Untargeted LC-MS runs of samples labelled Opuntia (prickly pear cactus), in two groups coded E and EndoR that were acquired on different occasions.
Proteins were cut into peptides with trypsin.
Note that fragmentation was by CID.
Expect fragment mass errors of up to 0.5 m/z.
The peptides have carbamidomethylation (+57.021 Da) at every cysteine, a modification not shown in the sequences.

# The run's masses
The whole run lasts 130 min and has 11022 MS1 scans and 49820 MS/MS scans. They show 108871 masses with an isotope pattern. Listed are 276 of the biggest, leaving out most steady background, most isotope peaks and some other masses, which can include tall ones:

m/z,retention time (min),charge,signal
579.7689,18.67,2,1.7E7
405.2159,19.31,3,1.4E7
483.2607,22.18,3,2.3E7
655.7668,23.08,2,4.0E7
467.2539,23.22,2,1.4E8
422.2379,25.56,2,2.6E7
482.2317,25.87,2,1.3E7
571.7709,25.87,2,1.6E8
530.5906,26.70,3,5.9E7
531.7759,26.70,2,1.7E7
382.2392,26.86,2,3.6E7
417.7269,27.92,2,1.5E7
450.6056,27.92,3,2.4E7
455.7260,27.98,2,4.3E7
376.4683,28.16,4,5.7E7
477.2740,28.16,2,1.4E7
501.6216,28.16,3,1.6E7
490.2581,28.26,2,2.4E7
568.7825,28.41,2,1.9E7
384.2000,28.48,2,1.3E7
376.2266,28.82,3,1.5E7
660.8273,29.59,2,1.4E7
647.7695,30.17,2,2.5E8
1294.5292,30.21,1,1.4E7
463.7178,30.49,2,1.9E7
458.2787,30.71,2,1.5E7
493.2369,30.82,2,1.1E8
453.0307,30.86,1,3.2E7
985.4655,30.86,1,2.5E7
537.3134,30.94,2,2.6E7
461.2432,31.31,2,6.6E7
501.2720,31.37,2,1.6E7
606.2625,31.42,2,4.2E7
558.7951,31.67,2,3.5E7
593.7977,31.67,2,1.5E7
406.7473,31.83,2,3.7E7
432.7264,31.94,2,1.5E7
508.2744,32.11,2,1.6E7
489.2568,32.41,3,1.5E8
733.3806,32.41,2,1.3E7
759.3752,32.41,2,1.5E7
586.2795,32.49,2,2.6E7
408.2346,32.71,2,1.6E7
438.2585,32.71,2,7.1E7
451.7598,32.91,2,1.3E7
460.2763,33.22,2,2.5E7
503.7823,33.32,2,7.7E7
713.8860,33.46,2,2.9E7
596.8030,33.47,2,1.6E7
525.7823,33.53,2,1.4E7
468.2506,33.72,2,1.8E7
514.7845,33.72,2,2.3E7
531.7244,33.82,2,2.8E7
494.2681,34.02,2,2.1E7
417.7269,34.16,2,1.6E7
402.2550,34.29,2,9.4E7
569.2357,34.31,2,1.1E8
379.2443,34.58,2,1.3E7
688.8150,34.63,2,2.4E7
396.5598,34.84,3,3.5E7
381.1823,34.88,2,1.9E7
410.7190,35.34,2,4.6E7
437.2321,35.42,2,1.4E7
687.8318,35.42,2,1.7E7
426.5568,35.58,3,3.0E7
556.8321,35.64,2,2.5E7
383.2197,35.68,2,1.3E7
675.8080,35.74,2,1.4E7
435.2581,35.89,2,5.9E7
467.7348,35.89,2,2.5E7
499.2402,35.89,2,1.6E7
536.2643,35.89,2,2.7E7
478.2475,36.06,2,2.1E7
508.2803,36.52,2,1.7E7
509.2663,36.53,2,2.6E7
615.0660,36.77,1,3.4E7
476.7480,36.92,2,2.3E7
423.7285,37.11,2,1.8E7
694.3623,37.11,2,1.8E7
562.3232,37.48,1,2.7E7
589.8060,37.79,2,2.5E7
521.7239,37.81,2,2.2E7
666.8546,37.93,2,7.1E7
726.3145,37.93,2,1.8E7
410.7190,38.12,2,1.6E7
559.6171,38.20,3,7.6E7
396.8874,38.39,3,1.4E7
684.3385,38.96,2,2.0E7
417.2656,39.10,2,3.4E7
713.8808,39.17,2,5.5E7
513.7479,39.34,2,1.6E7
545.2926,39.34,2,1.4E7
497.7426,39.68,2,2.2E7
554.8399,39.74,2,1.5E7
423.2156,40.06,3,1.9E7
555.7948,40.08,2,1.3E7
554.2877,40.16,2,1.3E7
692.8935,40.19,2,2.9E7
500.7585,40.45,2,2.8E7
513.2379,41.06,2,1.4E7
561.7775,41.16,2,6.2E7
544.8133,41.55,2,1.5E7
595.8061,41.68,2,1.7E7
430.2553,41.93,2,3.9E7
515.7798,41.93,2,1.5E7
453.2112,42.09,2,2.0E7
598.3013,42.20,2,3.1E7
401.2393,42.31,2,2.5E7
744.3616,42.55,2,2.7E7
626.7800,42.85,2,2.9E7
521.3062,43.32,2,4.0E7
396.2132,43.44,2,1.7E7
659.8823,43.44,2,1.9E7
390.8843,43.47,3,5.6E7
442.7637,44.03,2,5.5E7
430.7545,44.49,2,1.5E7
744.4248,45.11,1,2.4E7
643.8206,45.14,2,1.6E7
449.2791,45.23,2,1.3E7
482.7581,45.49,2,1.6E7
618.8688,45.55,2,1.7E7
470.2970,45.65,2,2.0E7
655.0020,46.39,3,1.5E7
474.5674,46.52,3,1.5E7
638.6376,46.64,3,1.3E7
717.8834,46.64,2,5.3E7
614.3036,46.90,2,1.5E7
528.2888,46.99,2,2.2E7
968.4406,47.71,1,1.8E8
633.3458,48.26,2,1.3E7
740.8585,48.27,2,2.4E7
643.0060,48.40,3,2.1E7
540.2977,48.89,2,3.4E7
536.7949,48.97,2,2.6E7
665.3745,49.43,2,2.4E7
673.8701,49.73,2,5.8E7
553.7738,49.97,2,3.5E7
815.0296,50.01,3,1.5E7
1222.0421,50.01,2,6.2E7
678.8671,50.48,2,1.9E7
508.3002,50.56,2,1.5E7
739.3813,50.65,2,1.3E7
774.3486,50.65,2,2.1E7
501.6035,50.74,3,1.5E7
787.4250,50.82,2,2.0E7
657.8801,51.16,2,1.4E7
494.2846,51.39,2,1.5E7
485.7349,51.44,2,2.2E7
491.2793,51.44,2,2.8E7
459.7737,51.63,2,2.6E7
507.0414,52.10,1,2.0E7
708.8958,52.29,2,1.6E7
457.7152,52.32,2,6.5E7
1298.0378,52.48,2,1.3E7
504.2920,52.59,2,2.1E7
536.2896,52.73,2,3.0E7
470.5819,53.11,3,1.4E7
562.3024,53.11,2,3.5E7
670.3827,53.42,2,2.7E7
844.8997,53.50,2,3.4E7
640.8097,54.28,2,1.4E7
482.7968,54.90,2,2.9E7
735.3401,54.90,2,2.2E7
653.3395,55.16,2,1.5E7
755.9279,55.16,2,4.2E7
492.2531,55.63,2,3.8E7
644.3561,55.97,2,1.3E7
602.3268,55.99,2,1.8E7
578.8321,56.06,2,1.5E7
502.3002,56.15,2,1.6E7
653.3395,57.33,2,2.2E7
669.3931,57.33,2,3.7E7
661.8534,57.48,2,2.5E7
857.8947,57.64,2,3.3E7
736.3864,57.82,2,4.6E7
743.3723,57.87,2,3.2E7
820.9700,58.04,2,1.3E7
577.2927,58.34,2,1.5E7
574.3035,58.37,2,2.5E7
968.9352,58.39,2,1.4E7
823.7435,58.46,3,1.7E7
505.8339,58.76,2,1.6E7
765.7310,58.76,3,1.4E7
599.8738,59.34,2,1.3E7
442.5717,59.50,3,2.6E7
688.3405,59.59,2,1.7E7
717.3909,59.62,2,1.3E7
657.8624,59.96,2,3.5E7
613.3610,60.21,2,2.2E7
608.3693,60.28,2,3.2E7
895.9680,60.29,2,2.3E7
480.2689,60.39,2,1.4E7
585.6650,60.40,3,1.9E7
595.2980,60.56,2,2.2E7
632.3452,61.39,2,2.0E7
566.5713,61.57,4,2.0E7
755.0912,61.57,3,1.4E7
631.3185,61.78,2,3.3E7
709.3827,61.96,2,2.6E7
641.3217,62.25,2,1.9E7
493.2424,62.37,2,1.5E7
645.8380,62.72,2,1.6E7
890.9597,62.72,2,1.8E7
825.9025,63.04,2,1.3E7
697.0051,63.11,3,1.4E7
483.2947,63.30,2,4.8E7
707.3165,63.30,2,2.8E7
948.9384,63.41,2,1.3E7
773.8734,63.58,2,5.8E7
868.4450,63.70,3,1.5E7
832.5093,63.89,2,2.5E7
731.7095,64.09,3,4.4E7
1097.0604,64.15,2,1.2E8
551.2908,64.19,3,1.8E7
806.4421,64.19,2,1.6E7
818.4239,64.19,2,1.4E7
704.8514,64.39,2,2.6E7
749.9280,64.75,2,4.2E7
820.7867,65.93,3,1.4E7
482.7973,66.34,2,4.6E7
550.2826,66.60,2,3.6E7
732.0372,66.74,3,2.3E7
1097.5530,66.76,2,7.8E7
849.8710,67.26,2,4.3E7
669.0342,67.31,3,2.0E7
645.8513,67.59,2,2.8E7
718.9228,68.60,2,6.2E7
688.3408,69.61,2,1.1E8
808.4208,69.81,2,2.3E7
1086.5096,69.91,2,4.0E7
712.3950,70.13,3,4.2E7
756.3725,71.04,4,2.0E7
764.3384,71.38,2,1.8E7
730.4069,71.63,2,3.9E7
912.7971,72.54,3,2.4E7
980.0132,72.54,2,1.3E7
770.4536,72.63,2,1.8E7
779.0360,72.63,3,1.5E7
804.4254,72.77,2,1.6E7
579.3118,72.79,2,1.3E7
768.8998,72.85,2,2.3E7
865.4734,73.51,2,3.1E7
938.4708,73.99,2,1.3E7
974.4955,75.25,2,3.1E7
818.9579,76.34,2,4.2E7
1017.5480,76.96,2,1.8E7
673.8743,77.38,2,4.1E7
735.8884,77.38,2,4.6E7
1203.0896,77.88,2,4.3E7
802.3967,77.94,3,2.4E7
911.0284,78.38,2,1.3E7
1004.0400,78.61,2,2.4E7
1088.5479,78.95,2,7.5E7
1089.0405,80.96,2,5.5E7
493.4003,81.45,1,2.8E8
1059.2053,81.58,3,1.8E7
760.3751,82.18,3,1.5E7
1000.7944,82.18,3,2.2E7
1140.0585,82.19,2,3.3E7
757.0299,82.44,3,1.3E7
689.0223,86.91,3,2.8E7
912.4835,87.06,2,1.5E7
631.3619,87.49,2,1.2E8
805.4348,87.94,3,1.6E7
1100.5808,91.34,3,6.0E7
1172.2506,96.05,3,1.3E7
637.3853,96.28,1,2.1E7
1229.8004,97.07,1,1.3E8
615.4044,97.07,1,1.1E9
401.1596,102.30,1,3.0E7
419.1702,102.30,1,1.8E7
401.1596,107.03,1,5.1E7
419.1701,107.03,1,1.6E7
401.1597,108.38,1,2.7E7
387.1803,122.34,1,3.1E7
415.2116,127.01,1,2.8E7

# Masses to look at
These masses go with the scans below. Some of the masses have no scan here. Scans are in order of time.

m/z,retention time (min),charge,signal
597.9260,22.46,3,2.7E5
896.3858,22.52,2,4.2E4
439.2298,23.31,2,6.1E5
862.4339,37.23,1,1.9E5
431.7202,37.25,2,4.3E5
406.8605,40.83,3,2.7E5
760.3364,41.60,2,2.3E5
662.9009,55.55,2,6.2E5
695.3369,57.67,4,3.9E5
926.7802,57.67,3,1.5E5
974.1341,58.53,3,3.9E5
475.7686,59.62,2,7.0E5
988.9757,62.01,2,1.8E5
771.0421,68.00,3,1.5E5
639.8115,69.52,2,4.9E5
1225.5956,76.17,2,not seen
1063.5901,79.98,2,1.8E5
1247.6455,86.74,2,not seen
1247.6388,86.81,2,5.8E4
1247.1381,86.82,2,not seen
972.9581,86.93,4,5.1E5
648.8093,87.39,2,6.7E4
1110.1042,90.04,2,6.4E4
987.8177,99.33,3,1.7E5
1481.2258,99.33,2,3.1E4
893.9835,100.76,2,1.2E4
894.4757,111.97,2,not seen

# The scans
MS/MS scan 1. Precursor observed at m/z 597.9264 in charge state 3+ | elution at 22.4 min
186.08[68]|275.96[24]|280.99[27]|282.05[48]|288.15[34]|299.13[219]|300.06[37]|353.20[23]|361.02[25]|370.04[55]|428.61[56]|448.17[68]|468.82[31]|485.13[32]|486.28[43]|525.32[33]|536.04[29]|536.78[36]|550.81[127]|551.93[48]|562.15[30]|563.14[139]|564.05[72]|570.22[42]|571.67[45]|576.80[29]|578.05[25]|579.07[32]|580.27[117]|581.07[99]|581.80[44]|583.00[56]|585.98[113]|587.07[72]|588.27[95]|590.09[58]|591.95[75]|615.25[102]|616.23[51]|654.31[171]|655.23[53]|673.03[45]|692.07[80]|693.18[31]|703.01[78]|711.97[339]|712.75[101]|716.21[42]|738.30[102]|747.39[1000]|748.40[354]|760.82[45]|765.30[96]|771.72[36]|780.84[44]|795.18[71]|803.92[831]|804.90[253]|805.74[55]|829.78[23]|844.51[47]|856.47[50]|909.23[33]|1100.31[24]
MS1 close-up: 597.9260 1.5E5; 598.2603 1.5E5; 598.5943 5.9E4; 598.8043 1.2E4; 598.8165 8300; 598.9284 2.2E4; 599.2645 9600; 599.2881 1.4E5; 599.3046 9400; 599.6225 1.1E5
Likeliest peptide: NALADGADKDEEDSEGR [high]
Peaks accounted for:
- b2, 186.08
- b3, 299.13
- y4, 448.17
- b5, 485.13
- b10++, 486.28
- b11++, 550.81
- y5, 563.14
- b12++, 615.25
- y12++, 654.31
- y13++, 711.97
- b14++, 716.21
- y14-H2O++, 738.30
- y14++, 747.39
- b15++, 780.84
- y15++, 803.92
- b9, 856.47

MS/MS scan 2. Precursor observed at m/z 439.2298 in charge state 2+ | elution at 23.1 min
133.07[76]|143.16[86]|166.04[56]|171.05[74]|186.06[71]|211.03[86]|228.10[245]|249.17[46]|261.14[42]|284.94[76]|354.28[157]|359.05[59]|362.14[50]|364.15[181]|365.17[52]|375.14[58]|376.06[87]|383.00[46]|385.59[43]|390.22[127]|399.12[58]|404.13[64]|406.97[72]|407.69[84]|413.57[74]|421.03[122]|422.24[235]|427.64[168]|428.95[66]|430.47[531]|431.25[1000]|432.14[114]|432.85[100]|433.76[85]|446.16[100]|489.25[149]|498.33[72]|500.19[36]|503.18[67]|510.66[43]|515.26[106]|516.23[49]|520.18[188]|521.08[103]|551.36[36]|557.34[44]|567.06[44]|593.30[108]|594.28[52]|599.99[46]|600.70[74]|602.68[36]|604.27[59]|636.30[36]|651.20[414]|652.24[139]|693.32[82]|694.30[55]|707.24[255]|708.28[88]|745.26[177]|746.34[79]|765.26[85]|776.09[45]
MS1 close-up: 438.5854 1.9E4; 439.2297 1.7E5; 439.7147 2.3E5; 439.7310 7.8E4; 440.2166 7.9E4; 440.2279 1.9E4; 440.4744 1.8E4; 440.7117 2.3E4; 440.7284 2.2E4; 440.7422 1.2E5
Likeliest peptide: GINFANKN [high]
Peaks accounted for:
- y1, 133.07
- b2, 171.05
- y2, 261.14
- y6++, 354.28
- y3, 375.14
- a4, 404.13
- prec-H2O++, 430.47
- y4, 446.16
- b5, 503.18
- y5, 593.30
- y5 13C, 594.28
- y6, 707.24
- y6 13C, 708.28
- b7, 745.26
- b7 13C, 746.34

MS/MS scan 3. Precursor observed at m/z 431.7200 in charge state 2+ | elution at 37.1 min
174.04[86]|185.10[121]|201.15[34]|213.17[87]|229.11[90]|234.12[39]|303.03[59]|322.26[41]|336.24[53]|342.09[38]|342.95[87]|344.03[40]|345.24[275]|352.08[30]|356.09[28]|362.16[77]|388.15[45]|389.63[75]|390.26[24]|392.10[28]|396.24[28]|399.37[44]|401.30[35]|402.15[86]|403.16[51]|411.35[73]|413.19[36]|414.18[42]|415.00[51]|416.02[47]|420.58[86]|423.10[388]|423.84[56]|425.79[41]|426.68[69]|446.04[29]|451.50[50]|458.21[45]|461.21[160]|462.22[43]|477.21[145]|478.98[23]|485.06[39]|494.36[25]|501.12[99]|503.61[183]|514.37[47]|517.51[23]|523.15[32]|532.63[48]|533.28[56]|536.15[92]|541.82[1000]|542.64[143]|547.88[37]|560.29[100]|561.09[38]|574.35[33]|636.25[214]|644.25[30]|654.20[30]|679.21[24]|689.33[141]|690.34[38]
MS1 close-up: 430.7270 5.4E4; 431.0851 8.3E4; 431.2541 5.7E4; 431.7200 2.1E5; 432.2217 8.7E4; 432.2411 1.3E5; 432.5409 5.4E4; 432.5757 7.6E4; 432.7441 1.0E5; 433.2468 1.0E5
Likeliest peptide: (ac)-MEVVQSK [high]
Peaks accounted for:
- b1, 174.04
- y2, 234.12
- b2, 303.03
- y6++, 345.24
- y3, 362.16
- b3, 402.15
- prec-H2O++, 423.10
- y4, 461.21
- y4 13C, 462.22
- b4, 501.12
- y5, 560.29
- y5 13C, 561.09
- y6, 689.33
- y6 13C, 690.34

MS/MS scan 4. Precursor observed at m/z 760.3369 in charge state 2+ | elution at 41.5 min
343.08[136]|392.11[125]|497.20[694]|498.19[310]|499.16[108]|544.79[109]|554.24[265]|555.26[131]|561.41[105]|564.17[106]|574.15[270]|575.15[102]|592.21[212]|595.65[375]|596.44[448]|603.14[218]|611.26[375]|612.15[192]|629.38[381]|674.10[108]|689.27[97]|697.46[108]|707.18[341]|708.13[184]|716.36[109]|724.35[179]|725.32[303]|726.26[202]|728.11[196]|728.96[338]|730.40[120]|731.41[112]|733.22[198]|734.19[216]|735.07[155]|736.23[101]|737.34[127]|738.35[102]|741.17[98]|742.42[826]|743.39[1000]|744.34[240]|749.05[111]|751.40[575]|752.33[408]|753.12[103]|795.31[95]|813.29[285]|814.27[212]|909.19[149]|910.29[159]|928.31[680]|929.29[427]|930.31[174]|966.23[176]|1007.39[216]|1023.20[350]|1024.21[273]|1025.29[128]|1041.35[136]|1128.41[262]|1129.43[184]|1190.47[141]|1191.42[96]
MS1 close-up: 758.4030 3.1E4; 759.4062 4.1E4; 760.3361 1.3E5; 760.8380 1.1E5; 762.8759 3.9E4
Likeliest peptide: DFESLDSDGGPGPAR [high]
Peaks accounted for:
- y3, 343.08
- b3, 392.11
- y5, 497.20
- y5 13C, 498.19
- y6, 554.24
- y6 13C, 555.26
- a5, 564.17
- b5-H2O, 574.15
- b5-H2O 13C, 575.15
- b5, 592.21
- y7, 611.26
- y7 13C, 612.15
- y13++, 629.38
- b6-H2O, 689.27
- b6, 707.18
- b6 13C, 708.13
- y8, 726.26
- prec-H2O++, 751.40
- y9-H2O, 795.31
- y9, 813.29
- b8, 909.19
- y10-H2O, 910.29
- y10, 928.31
- y10 13C, 929.29
- b9, 966.23
- b10, 1023.20
- b10 13C, 1024.21
- y11, 1041.35
- y12, 1128.41
- y12 13C, 1129.43

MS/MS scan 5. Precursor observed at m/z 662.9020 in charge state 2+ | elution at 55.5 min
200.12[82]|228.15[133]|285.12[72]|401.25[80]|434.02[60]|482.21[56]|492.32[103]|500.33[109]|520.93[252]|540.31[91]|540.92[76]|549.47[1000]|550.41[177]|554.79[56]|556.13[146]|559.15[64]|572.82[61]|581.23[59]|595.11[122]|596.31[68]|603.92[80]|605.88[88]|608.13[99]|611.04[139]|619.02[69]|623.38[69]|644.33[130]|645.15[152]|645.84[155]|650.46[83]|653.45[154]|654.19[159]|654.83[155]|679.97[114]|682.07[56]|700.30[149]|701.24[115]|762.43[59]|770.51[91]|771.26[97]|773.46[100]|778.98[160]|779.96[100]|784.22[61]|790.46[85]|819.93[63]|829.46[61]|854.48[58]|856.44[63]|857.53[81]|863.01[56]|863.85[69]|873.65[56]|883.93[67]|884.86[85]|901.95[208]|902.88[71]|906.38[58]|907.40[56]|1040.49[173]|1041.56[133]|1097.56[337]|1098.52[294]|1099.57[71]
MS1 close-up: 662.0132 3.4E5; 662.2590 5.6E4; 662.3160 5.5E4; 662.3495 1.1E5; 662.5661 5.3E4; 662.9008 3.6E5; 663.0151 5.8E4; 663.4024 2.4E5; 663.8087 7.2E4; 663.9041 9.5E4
Likeliest peptide: NIGPSGVTVVIIR [high]
Peaks accounted for:
- a2, 200.12
- b2, 228.15
- b3, 285.12
- y3, 401.25
- y4-H2O, 482.21
- y4, 500.33
- y10++, 520.93
- y11++, 549.47
- y5-H2O, 581.23
- y12++, 605.88
- b7-NH3, 608.13
- y6, 700.30
- y8, 856.44
- b10-H2O, 906.38
- y10, 1040.49
- y10 13C, 1041.56
- y11, 1097.56
- y11 13C, 1098.52

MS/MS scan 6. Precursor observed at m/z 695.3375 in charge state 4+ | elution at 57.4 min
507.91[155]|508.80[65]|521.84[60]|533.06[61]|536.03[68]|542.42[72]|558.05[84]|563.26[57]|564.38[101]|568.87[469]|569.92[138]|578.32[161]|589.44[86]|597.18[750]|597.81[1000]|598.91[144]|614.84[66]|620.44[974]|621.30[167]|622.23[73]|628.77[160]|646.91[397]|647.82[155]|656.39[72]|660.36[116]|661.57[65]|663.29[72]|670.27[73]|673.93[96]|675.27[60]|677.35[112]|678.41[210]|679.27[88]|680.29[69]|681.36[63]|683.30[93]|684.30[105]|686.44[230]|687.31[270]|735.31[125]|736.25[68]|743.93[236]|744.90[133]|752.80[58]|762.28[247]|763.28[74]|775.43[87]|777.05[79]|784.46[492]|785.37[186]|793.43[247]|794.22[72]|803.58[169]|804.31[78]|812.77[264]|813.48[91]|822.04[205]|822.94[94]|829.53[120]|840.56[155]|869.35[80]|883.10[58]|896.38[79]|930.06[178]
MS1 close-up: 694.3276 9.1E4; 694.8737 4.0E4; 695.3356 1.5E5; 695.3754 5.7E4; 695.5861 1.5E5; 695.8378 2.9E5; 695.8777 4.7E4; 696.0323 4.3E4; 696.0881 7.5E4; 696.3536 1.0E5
Likeliest peptide: LESGHEEEMLTETVGPEHIAEVVSR [fairly high]
Peaks accounted for:
- y10++, 568.87
- b10++, 578.32
- y5, 589.44
- b11++, 628.77
- y12++, 646.91
- y6, 660.36
- b13++, 743.93
- b14-H2O++, 784.46
- b14++, 793.43
- b15++, 822.04

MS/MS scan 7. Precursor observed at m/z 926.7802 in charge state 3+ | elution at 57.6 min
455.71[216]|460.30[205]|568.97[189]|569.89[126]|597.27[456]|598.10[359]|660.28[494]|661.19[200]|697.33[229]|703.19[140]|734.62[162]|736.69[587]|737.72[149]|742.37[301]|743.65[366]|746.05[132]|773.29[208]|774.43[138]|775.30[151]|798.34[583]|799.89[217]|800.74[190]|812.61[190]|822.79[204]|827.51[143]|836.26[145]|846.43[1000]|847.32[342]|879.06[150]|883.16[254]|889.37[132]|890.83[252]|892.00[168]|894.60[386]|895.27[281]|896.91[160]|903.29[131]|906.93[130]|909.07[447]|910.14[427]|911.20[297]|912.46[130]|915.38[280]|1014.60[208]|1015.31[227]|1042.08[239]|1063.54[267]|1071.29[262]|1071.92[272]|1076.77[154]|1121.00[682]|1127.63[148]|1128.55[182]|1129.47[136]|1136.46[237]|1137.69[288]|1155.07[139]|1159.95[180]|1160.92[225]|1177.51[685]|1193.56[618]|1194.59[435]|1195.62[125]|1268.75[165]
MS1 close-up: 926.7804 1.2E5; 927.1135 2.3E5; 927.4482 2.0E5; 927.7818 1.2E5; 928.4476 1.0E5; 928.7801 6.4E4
Likeliest peptide: LESGHEEEMLTETVGPEHIAEVVSR [high]
Peaks accounted for:
- y4, 460.30
- y11++, 597.27
- y6, 660.28
- y6 13C, 661.19
- y13++, 697.33
- b13++, 743.65
- y7, 773.29
- y21+++, 798.34
- y15++, 812.61
- y19++, 1063.54
- y10, 1136.46
- b21++, 1159.95
- y11, 1193.56
- y11 13C, 1194.59
- y23++, 1268.75

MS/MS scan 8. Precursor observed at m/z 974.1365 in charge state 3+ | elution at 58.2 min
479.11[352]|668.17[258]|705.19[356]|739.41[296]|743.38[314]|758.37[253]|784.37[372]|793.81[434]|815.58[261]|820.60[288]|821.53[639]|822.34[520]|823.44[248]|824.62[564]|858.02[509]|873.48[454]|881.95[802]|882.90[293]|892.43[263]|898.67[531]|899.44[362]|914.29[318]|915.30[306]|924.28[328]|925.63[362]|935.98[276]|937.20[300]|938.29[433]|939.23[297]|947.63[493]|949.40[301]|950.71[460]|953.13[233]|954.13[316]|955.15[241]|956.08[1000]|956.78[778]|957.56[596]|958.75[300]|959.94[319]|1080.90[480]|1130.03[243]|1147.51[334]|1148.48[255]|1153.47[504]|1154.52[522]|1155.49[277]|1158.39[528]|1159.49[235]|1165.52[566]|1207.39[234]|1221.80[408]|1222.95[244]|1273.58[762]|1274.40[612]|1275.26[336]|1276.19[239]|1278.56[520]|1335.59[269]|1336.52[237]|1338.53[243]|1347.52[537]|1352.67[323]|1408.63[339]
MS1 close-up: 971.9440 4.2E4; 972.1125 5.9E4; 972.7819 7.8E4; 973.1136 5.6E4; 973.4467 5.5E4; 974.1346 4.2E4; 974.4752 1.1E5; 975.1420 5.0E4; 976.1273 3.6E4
Likeliest peptide: KHTGPGILSMANAGPNTN(deam)GSQFFICTAK [medium]
Peaks accounted for:
- y4, 479.11
- b14++, 668.17
- y6, 739.41
- y14++, 793.81
- b17-H2O++, 815.58
- b17++, 824.62
- b18++, 881.95
- y17++, 914.29
- b20++, 954.13
- y10, 1158.39
- y10 13C, 1159.49
- b23++, 1165.52
- b12, 1207.39
- b24++, 1221.80
- y11, 1273.58
- y11 13C, 1274.40
- b13, 1278.56
- b14, 1335.59
- b14 13C, 1336.52

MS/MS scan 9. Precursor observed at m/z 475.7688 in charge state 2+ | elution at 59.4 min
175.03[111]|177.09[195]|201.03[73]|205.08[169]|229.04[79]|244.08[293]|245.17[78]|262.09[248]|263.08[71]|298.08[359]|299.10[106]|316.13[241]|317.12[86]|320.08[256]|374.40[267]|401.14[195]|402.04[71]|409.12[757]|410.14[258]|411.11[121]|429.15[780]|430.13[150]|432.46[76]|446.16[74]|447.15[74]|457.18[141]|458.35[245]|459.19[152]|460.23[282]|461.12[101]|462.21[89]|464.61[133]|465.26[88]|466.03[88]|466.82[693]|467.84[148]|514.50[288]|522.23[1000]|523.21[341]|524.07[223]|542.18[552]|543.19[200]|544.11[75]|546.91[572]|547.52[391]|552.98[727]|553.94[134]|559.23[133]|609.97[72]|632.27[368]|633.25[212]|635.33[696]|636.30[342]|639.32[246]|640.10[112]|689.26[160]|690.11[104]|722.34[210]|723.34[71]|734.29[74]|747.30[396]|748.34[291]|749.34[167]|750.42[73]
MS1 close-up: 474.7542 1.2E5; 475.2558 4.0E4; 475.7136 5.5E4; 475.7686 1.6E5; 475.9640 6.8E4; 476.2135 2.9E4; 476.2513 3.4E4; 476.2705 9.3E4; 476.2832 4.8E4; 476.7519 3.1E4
Likeliest peptide: DSLLLFSR [fairly high]
Peaks accounted for:
- y1 or a2, 175.03
- y2-H2O, 244.08
- y2, 262.09
- b3-H2O, 298.08
- b3, 316.13
- y3, 409.12
- y3 13C, 410.14
- b4, 429.15
- b4 13C, 430.13
- prec-H2O++, 466.82
- y4, 522.23
- y4 13C, 523.21
- b5, 542.18
- b5 13C, 543.19
- y5, 635.33
- y5 13C, 636.30
- b6, 689.26

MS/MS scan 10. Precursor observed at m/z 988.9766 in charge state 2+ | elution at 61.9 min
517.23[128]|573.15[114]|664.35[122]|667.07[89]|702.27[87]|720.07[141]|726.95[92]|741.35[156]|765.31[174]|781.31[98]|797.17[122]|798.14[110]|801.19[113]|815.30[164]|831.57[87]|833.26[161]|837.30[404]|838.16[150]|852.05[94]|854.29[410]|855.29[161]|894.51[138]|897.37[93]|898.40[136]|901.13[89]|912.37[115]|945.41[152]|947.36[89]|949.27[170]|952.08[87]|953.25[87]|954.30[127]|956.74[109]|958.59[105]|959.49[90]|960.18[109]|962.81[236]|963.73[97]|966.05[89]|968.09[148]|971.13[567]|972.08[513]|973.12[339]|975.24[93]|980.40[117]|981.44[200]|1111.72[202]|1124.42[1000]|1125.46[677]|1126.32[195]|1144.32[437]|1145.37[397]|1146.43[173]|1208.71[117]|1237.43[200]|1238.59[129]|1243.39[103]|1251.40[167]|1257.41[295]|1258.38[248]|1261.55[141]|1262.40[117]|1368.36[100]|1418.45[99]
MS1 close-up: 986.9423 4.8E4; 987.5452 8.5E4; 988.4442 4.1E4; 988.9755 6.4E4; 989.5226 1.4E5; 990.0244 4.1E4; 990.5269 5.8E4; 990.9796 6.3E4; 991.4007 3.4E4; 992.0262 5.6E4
Likeliest peptide: TSESTDVIYSETFQLTR [fairly high]
Peaks accounted for:
- y4, 517.23
- y5, 664.35
- b7-H2O, 702.27
- b7, 720.07
- y6, 765.31
- b8-H2O, 815.30
- b8, 833.26
- y7, 894.51
- y8, 981.44
- y9, 1144.32
- y9 13C, 1145.37
- y10, 1257.41
- y10 13C, 1258.38

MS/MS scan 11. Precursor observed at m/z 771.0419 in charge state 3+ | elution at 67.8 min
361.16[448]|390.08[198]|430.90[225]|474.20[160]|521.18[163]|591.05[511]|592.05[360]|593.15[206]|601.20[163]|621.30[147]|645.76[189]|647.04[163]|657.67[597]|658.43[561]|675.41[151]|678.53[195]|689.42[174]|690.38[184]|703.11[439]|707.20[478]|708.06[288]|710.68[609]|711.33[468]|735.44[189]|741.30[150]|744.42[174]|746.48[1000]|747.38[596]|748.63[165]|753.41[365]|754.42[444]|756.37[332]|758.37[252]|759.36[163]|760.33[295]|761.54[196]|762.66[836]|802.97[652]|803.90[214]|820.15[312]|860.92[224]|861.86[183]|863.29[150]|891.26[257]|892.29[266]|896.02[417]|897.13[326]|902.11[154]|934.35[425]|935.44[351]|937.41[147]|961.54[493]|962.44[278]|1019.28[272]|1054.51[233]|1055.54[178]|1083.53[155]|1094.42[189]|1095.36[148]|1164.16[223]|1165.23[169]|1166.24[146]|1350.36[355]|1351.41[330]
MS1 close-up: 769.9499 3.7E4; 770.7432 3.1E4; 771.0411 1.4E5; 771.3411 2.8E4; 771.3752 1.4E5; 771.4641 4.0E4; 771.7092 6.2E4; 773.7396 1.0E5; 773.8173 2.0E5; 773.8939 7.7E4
Likeliest peptide: LADLVEEHAEELAALDAMDAGK [fairly high]
Peaks accounted for:
- y4, 390.08
- y5, 521.18
- b12++, 675.41
- y14++, 703.11
- y7, 707.20
- y7 13C, 708.06
- b13++, 710.68
- b14++, 746.48
- b15++, 802.97
- y8, 820.15
- y9, 891.26
- b17++, 896.02
- b18++, 961.54
- b19++, 1019.28
- b20++, 1054.51

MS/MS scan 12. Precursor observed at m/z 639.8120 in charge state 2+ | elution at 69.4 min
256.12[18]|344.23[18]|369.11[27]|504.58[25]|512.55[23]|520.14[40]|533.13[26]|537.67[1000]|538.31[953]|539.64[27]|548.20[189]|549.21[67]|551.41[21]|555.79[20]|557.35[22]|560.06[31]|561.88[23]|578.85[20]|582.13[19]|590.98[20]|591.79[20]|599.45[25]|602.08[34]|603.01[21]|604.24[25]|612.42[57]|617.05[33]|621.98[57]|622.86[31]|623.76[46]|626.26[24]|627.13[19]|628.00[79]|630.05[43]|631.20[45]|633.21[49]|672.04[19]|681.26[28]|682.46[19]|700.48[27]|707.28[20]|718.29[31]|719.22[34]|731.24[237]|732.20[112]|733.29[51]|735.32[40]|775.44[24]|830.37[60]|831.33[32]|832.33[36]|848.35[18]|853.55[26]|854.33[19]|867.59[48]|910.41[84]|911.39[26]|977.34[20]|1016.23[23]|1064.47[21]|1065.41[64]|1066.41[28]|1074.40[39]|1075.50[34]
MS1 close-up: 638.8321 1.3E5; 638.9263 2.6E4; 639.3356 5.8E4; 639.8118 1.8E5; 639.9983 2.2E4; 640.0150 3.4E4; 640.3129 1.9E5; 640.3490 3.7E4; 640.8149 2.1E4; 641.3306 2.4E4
Likeliest peptide: GFPFVPDEWGK [low]
Peaks accounted for:
- y9++, 537.67
- b5, 548.20
- b5 13C, 549.21
- y6, 731.24
- y6 13C, 732.20
- y7, 830.37
- y7 13C, 831.33
- y9, 1074.40

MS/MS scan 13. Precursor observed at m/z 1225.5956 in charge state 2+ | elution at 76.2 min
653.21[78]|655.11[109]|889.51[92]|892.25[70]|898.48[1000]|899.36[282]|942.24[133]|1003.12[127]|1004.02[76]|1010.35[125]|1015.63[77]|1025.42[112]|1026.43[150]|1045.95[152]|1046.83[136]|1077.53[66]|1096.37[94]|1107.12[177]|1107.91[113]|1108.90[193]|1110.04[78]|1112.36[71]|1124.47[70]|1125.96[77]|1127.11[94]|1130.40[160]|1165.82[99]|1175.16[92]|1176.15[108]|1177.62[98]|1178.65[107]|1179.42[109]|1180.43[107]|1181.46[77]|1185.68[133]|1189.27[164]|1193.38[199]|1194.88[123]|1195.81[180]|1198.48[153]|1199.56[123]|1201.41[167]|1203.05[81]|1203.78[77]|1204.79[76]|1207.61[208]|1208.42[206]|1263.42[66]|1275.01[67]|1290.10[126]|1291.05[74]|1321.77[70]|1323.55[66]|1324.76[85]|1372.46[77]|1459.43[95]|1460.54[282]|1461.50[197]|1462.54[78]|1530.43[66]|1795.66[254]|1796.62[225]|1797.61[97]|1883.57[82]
Likeliest peptide: AYWFSPPAASFEEGSGINGPLPR [fairly high]
Peaks accounted for:
- y6, 653.21
- b5, 655.11
- y18++, 898.48
- y19++, 942.24
- y20++, 1015.63
- y11, 1096.37
- b11-H2O or y12-H2O, 1207.61
- y18, 1795.66
- y18 13C, 1796.62

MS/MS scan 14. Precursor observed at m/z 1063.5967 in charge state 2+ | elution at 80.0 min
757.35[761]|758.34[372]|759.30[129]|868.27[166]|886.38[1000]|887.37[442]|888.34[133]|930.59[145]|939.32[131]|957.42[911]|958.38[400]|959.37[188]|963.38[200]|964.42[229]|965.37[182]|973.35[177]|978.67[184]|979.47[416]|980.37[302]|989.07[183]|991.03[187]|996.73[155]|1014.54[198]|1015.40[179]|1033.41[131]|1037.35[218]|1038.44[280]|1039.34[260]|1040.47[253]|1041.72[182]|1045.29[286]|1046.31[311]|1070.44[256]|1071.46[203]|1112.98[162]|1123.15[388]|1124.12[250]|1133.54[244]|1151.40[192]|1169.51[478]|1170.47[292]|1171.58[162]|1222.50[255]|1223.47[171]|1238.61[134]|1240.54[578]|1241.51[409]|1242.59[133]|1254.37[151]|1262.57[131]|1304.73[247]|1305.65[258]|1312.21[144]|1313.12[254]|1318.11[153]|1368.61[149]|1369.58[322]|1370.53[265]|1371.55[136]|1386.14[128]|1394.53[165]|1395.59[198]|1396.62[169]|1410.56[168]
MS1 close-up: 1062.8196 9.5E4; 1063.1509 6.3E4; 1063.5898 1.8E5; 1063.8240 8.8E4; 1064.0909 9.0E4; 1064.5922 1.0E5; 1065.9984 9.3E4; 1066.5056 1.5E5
Likeliest peptide: TAQVSASLQAVLAEPETLIGK [fairly high]
Peaks accounted for:
- y7, 757.35
- b9-H2O or y8-H2O, 868.27
- y8 or b9, 886.38
- b10-H2O or y9-H2O, 939.32
- y9 or b10, 957.42
- b11-H2O, 1038.44
- y10, 1070.44
- y10 13C, 1071.46
- y11 or b12, 1169.51
- y12 or b13, 1240.54
- y13, 1368.61
- b14, 1369.58
- b14 13C, 1370.53

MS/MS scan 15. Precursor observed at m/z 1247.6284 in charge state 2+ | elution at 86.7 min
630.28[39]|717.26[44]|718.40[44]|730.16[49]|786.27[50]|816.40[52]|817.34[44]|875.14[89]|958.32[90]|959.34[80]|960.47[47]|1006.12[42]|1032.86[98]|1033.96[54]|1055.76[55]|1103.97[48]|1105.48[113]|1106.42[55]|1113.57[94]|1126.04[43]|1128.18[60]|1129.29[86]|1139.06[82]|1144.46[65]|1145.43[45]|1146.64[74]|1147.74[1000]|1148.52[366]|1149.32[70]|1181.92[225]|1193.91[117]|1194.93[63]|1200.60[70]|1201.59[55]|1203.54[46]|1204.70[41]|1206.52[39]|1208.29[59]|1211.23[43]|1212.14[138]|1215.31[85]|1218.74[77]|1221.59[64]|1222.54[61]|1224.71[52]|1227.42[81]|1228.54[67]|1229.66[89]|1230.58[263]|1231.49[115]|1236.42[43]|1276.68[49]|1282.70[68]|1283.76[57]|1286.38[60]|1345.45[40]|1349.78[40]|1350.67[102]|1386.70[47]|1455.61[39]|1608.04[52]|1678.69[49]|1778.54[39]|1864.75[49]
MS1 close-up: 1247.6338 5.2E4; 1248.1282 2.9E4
Likeliest peptide: ISPPEEYQ(deam)TVLMFATGSGISPIR [low]
Peaks accounted for:
- y8, 786.27
- b7, 816.40
- y10, 958.32
- y11, 1105.48
- y11 13C, 1106.42
- y21++, 1147.74
- y12-H2O, 1218.74
- a11, 1230.58
- y13, 1349.78

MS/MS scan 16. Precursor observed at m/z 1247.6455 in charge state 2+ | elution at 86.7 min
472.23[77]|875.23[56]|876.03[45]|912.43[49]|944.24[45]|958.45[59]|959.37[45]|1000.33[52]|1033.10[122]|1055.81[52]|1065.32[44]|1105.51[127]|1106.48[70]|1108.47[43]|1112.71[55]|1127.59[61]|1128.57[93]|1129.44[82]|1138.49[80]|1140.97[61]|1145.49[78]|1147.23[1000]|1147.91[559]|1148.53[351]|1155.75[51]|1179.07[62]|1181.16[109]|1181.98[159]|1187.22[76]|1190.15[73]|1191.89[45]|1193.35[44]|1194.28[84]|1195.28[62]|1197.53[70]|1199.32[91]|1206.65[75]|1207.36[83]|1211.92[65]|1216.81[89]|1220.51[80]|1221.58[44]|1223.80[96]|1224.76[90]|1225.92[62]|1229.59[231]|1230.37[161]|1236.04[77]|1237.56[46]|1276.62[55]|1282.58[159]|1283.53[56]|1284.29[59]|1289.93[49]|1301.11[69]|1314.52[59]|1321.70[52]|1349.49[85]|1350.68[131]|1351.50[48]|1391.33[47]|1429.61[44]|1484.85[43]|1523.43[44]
Likeliest peptide: ISPPEEYQTVLMFATGSGISPIR at M+1 [very low] / AWITNSVSREIATSVMCLKTAR [very low]
Another sequence also explains some of the peaks.
Peaks accounted for, assuming the first:
- y4, 472.23
- b8, 944.24
- y10, 958.45
- y10 13C, 959.37
- y11, 1105.51
- y11 13C, 1106.48
- b10-NH3, 1127.59
- y21++, 1147.23
- a11, 1229.59
- y13, 1349.49

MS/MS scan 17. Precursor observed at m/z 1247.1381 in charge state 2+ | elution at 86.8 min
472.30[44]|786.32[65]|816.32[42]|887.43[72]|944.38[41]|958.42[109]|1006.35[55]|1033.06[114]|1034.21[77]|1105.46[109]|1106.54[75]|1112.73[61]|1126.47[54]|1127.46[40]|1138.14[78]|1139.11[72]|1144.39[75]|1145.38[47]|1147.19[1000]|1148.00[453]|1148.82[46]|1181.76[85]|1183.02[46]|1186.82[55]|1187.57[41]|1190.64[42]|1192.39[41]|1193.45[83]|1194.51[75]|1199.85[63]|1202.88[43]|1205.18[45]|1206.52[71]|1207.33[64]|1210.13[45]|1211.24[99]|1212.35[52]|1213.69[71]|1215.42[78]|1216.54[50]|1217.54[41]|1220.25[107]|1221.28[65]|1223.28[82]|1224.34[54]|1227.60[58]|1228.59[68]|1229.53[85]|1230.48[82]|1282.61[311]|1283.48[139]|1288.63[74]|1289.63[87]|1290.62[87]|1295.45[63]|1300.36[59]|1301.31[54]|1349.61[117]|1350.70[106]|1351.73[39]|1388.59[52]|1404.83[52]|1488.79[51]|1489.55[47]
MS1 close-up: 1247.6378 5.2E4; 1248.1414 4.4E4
Likeliest peptide: ISPPEEYQTVLMFATGSGISPIR [fairly high]
Peaks accounted for:
- y4, 472.30
- y8, 786.32
- b7, 816.32
- y9, 887.43
- b8, 944.38
- y10, 958.42
- y11, 1105.46
- y11 13C, 1106.54
- b10-H2O, 1126.47
- b10, 1144.39
- b10 13C, 1145.38
- y21++, 1147.19
- y22-H2O++, 1181.76
- y22++, 1190.64
- a11, 1229.53
- y13, 1349.61
- y13 13C, 1350.70
- b12, 1388.59

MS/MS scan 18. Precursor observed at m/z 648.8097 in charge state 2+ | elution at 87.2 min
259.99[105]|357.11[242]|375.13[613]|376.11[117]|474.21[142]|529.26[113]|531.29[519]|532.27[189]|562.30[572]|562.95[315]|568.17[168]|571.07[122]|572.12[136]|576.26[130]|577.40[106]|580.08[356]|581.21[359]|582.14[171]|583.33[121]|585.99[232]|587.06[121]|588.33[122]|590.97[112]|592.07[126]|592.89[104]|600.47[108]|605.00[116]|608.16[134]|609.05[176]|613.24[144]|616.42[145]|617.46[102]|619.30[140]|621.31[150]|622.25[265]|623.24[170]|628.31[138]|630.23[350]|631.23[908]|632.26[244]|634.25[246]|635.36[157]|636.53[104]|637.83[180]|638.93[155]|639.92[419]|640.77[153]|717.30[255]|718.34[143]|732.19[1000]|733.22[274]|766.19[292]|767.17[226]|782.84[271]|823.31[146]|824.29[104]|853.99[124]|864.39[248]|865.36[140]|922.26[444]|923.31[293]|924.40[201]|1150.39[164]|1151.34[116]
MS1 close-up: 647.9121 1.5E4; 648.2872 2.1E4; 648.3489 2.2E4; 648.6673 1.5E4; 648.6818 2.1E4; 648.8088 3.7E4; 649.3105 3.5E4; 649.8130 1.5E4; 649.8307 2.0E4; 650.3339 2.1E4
Likeliest peptide: (ac)-MMQFWGVEVK [high]
Peaks accounted for:
- y3-H2O, 357.11
- y3, 375.13
- y3 13C, 376.11
- y4, 474.21
- y5, 531.29
- y5 13C, 532.27
- y9++, 562.30
- b4, 580.08
- prec-H2O++, 639.92
- y6, 717.30
- y6 13C, 718.34
- b5, 766.19
- b6, 823.31
- y7, 864.39
- y7 13C, 865.36
- b7, 922.26
- b7 13C, 923.31
- b9, 1150.39
- b9 13C, 1151.34

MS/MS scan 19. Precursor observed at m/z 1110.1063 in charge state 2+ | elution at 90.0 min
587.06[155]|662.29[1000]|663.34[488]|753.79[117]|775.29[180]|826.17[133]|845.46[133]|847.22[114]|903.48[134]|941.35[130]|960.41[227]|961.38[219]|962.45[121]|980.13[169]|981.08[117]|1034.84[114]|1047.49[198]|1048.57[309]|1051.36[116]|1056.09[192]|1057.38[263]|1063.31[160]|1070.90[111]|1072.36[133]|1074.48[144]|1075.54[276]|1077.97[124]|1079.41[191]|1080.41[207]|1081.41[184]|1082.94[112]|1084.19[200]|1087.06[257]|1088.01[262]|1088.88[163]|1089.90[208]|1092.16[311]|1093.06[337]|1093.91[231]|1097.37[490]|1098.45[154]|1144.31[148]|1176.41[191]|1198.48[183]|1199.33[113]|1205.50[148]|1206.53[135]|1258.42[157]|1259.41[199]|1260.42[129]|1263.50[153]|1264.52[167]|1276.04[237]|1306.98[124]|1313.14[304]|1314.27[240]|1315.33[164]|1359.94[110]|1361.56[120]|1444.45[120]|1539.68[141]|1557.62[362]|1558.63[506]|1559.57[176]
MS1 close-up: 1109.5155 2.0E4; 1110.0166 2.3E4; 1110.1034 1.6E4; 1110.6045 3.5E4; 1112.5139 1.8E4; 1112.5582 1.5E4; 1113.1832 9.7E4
Likeliest peptide: LMSLVDLALSESGQIPYAAIK [fairly high]
Peaks accounted for:
- y6, 662.29
- y6 13C, 663.34
- y7, 775.29
- y8, 903.48
- y9, 960.41
- y10, 1047.49
- y11, 1176.41
- b12, 1259.41
- b12 13C, 1260.42
- y12, 1263.50
- b15-H2O, 1539.68
- b15, 1557.62

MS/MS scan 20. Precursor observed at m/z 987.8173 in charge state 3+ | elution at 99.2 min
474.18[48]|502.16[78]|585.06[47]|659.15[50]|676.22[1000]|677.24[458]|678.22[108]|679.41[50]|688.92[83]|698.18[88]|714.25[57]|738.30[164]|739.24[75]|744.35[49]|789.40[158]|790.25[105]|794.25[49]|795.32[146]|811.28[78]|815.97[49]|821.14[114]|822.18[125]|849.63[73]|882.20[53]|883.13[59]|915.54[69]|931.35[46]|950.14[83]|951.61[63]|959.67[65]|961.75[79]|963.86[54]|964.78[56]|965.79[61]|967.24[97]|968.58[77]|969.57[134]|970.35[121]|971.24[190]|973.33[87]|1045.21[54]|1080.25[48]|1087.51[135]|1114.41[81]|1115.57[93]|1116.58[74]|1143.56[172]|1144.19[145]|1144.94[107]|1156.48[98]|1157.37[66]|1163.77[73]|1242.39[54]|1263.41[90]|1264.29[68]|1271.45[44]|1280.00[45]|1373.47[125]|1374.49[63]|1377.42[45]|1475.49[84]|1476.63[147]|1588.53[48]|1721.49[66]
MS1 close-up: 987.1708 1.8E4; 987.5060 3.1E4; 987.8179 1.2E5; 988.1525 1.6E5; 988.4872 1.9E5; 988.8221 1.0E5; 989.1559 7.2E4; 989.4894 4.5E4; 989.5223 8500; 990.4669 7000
Likeliest peptide: TICEDSDPMDVLVLMQEPVLPGSFLR [fairly high]
Peaks accounted for:
- y6-NH3, 659.15
- y6, 676.22
- y6 13C, 677.24
- b13++, 738.30
- y7, 789.40
- y7 13C, 790.25
- b14++, 795.32
- b7, 821.14
- y10, 1114.41
- b20++, 1143.56
- b11, 1263.41
- b11 13C, 1264.29
- y12, 1373.47
- y12 13C, 1374.49
- b13, 1475.49
- b14, 1588.53

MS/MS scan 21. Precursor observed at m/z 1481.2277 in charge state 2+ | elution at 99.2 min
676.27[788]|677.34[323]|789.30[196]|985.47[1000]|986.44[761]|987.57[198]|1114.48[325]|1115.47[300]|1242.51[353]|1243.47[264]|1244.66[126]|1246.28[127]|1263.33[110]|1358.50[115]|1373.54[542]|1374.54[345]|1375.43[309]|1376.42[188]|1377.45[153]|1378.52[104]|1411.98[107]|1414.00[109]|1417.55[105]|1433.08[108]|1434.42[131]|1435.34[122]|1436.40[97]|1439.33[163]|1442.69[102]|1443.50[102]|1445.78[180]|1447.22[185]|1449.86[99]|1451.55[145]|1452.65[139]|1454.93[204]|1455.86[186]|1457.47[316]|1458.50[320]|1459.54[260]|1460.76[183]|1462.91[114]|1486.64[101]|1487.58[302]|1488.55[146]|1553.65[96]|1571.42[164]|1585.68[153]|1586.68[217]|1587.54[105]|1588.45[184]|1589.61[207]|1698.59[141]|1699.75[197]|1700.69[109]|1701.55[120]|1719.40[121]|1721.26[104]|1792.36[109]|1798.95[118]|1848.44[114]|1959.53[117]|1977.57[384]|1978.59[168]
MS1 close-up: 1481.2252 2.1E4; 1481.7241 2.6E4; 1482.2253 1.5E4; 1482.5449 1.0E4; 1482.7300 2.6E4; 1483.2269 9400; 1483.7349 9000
Same neutral mass as scan 20, at another charge and at about the same time. The peaks in common include scan 20's b11, b14, y6, y7, y10 and y12.
Likeliest peptide: TICEDSDPMDVLVLMQEPVLPGSFLR [fairly high]
Peaks accounted for:
- y6, 676.27
- y6 13C, 677.34
- y7, 789.30
- y9, 985.47
- y9 13C, 986.44
- y10, 1114.48
- y11, 1242.51
- y11 13C, 1243.47
- b11, 1263.33
- b12-H2O, 1358.50
- y12, 1373.54
- y12 13C, 1374.54
- b12, 1376.42
- b12 13C, 1377.45
- b13-H2O, 1457.47
- y13, 1486.64
- y14, 1585.68
- b14, 1588.45
- b14 13C, 1589.61

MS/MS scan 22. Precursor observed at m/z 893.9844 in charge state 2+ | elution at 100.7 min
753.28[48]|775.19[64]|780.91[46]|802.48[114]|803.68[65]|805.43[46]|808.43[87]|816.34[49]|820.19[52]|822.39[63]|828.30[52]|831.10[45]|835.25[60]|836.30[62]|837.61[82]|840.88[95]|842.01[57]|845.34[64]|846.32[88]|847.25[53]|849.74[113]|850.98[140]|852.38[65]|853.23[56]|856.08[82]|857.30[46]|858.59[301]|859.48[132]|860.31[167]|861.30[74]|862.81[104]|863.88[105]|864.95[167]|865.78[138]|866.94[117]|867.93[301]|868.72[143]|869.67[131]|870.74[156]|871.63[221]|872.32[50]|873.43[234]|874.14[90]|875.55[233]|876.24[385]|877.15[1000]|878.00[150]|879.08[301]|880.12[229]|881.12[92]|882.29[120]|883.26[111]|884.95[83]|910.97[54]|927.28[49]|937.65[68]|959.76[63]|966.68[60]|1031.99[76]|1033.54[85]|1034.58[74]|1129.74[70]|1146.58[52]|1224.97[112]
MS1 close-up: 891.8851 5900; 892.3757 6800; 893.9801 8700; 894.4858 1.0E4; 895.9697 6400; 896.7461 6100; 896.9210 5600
Likeliest peptide: NGESGPVLLDVLEGFLK [fairly high]
Peaks accounted for:
- y7, 805.43
- y15++, 808.43
- prec-H2O++, 884.95
- y9, 1033.54
- y10-NH3, 1129.74
- y10, 1146.58

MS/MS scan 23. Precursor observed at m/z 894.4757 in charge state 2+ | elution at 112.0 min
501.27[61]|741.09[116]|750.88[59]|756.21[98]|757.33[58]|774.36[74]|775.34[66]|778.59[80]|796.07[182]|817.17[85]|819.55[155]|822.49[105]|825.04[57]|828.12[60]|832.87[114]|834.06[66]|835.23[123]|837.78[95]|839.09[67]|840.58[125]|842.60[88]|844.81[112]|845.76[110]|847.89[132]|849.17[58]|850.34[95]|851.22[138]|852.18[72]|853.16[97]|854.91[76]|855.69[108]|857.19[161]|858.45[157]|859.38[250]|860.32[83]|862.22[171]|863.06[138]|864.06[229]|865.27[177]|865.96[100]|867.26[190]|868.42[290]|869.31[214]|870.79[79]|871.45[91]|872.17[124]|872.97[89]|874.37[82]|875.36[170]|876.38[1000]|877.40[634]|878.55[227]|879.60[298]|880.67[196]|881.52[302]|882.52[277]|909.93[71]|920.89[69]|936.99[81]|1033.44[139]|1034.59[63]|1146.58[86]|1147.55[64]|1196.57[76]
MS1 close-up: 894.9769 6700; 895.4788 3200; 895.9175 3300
Likeliest peptide: N(deam)GESGPVLLDVLEGFLK [very low] / LSGNEQKLYEHVRSK [very low]
Another sequence also explains some of the peaks.
Peaks accounted for, assuming the first:
- b9-H2O, 850.34
- b9, 868.42
- y9, 1033.44
- y9 13C, 1034.59
- y10, 1146.58
- y10 13C, 1147.55

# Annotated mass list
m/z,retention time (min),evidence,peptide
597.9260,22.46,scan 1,NALADGADKDEEDSEGR
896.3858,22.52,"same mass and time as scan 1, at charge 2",NALADGADKDEEDSEGR
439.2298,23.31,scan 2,GINFANKN
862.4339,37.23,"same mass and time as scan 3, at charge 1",(ac)-MEVVQSK
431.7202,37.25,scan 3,(ac)-MEVVQSK
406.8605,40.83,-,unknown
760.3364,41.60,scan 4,DFESLDSDGGPGPAR
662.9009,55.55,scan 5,NIGPSGVTVVIIR
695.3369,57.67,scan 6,LESGHEEEMLTETVGPEHIAEVVSR
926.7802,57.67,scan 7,LESGHEEEMLTETVGPEHIAEVVSR
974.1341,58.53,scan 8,KHTGPGILSMANAGPNTN(deam)GSQFFICTAK (uncertain)
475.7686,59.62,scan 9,DSLLLFSR
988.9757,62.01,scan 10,TSESTDVIYSETFQLTR
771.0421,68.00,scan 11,LADLVEEHAEELAALDAMDAGK
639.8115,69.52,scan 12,GFPFVPDEWGK (uncertain)
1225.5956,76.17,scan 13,AYWFSPPAASFEEGSGINGPLPR
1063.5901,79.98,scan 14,TAQVSASLQAVLAEPETLIGK
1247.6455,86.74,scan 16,ISPPEEYQTVLMFATGSGISPIR at M+1 (only a guess)
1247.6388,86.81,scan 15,ISPPEEYQ(deam)TVLMFATGSGISPIR (only a guess)
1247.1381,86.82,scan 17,ISPPEEYQTVLMFATGSGISPIR
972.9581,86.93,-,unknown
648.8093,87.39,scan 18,(ac)-MMQFWGVEVK
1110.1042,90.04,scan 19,LMSLVDLALSESGQIPYAAIK
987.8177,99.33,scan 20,TICEDSDPMDVLVLMQEPVLPGSFLR
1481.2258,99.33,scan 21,TICEDSDPMDVLVLMQEPVLPGSFLR
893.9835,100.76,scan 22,NGESGPVLLDVLEGFLK
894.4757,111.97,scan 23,N(deam)GESGPVLLDVLEGFLK (only a guess)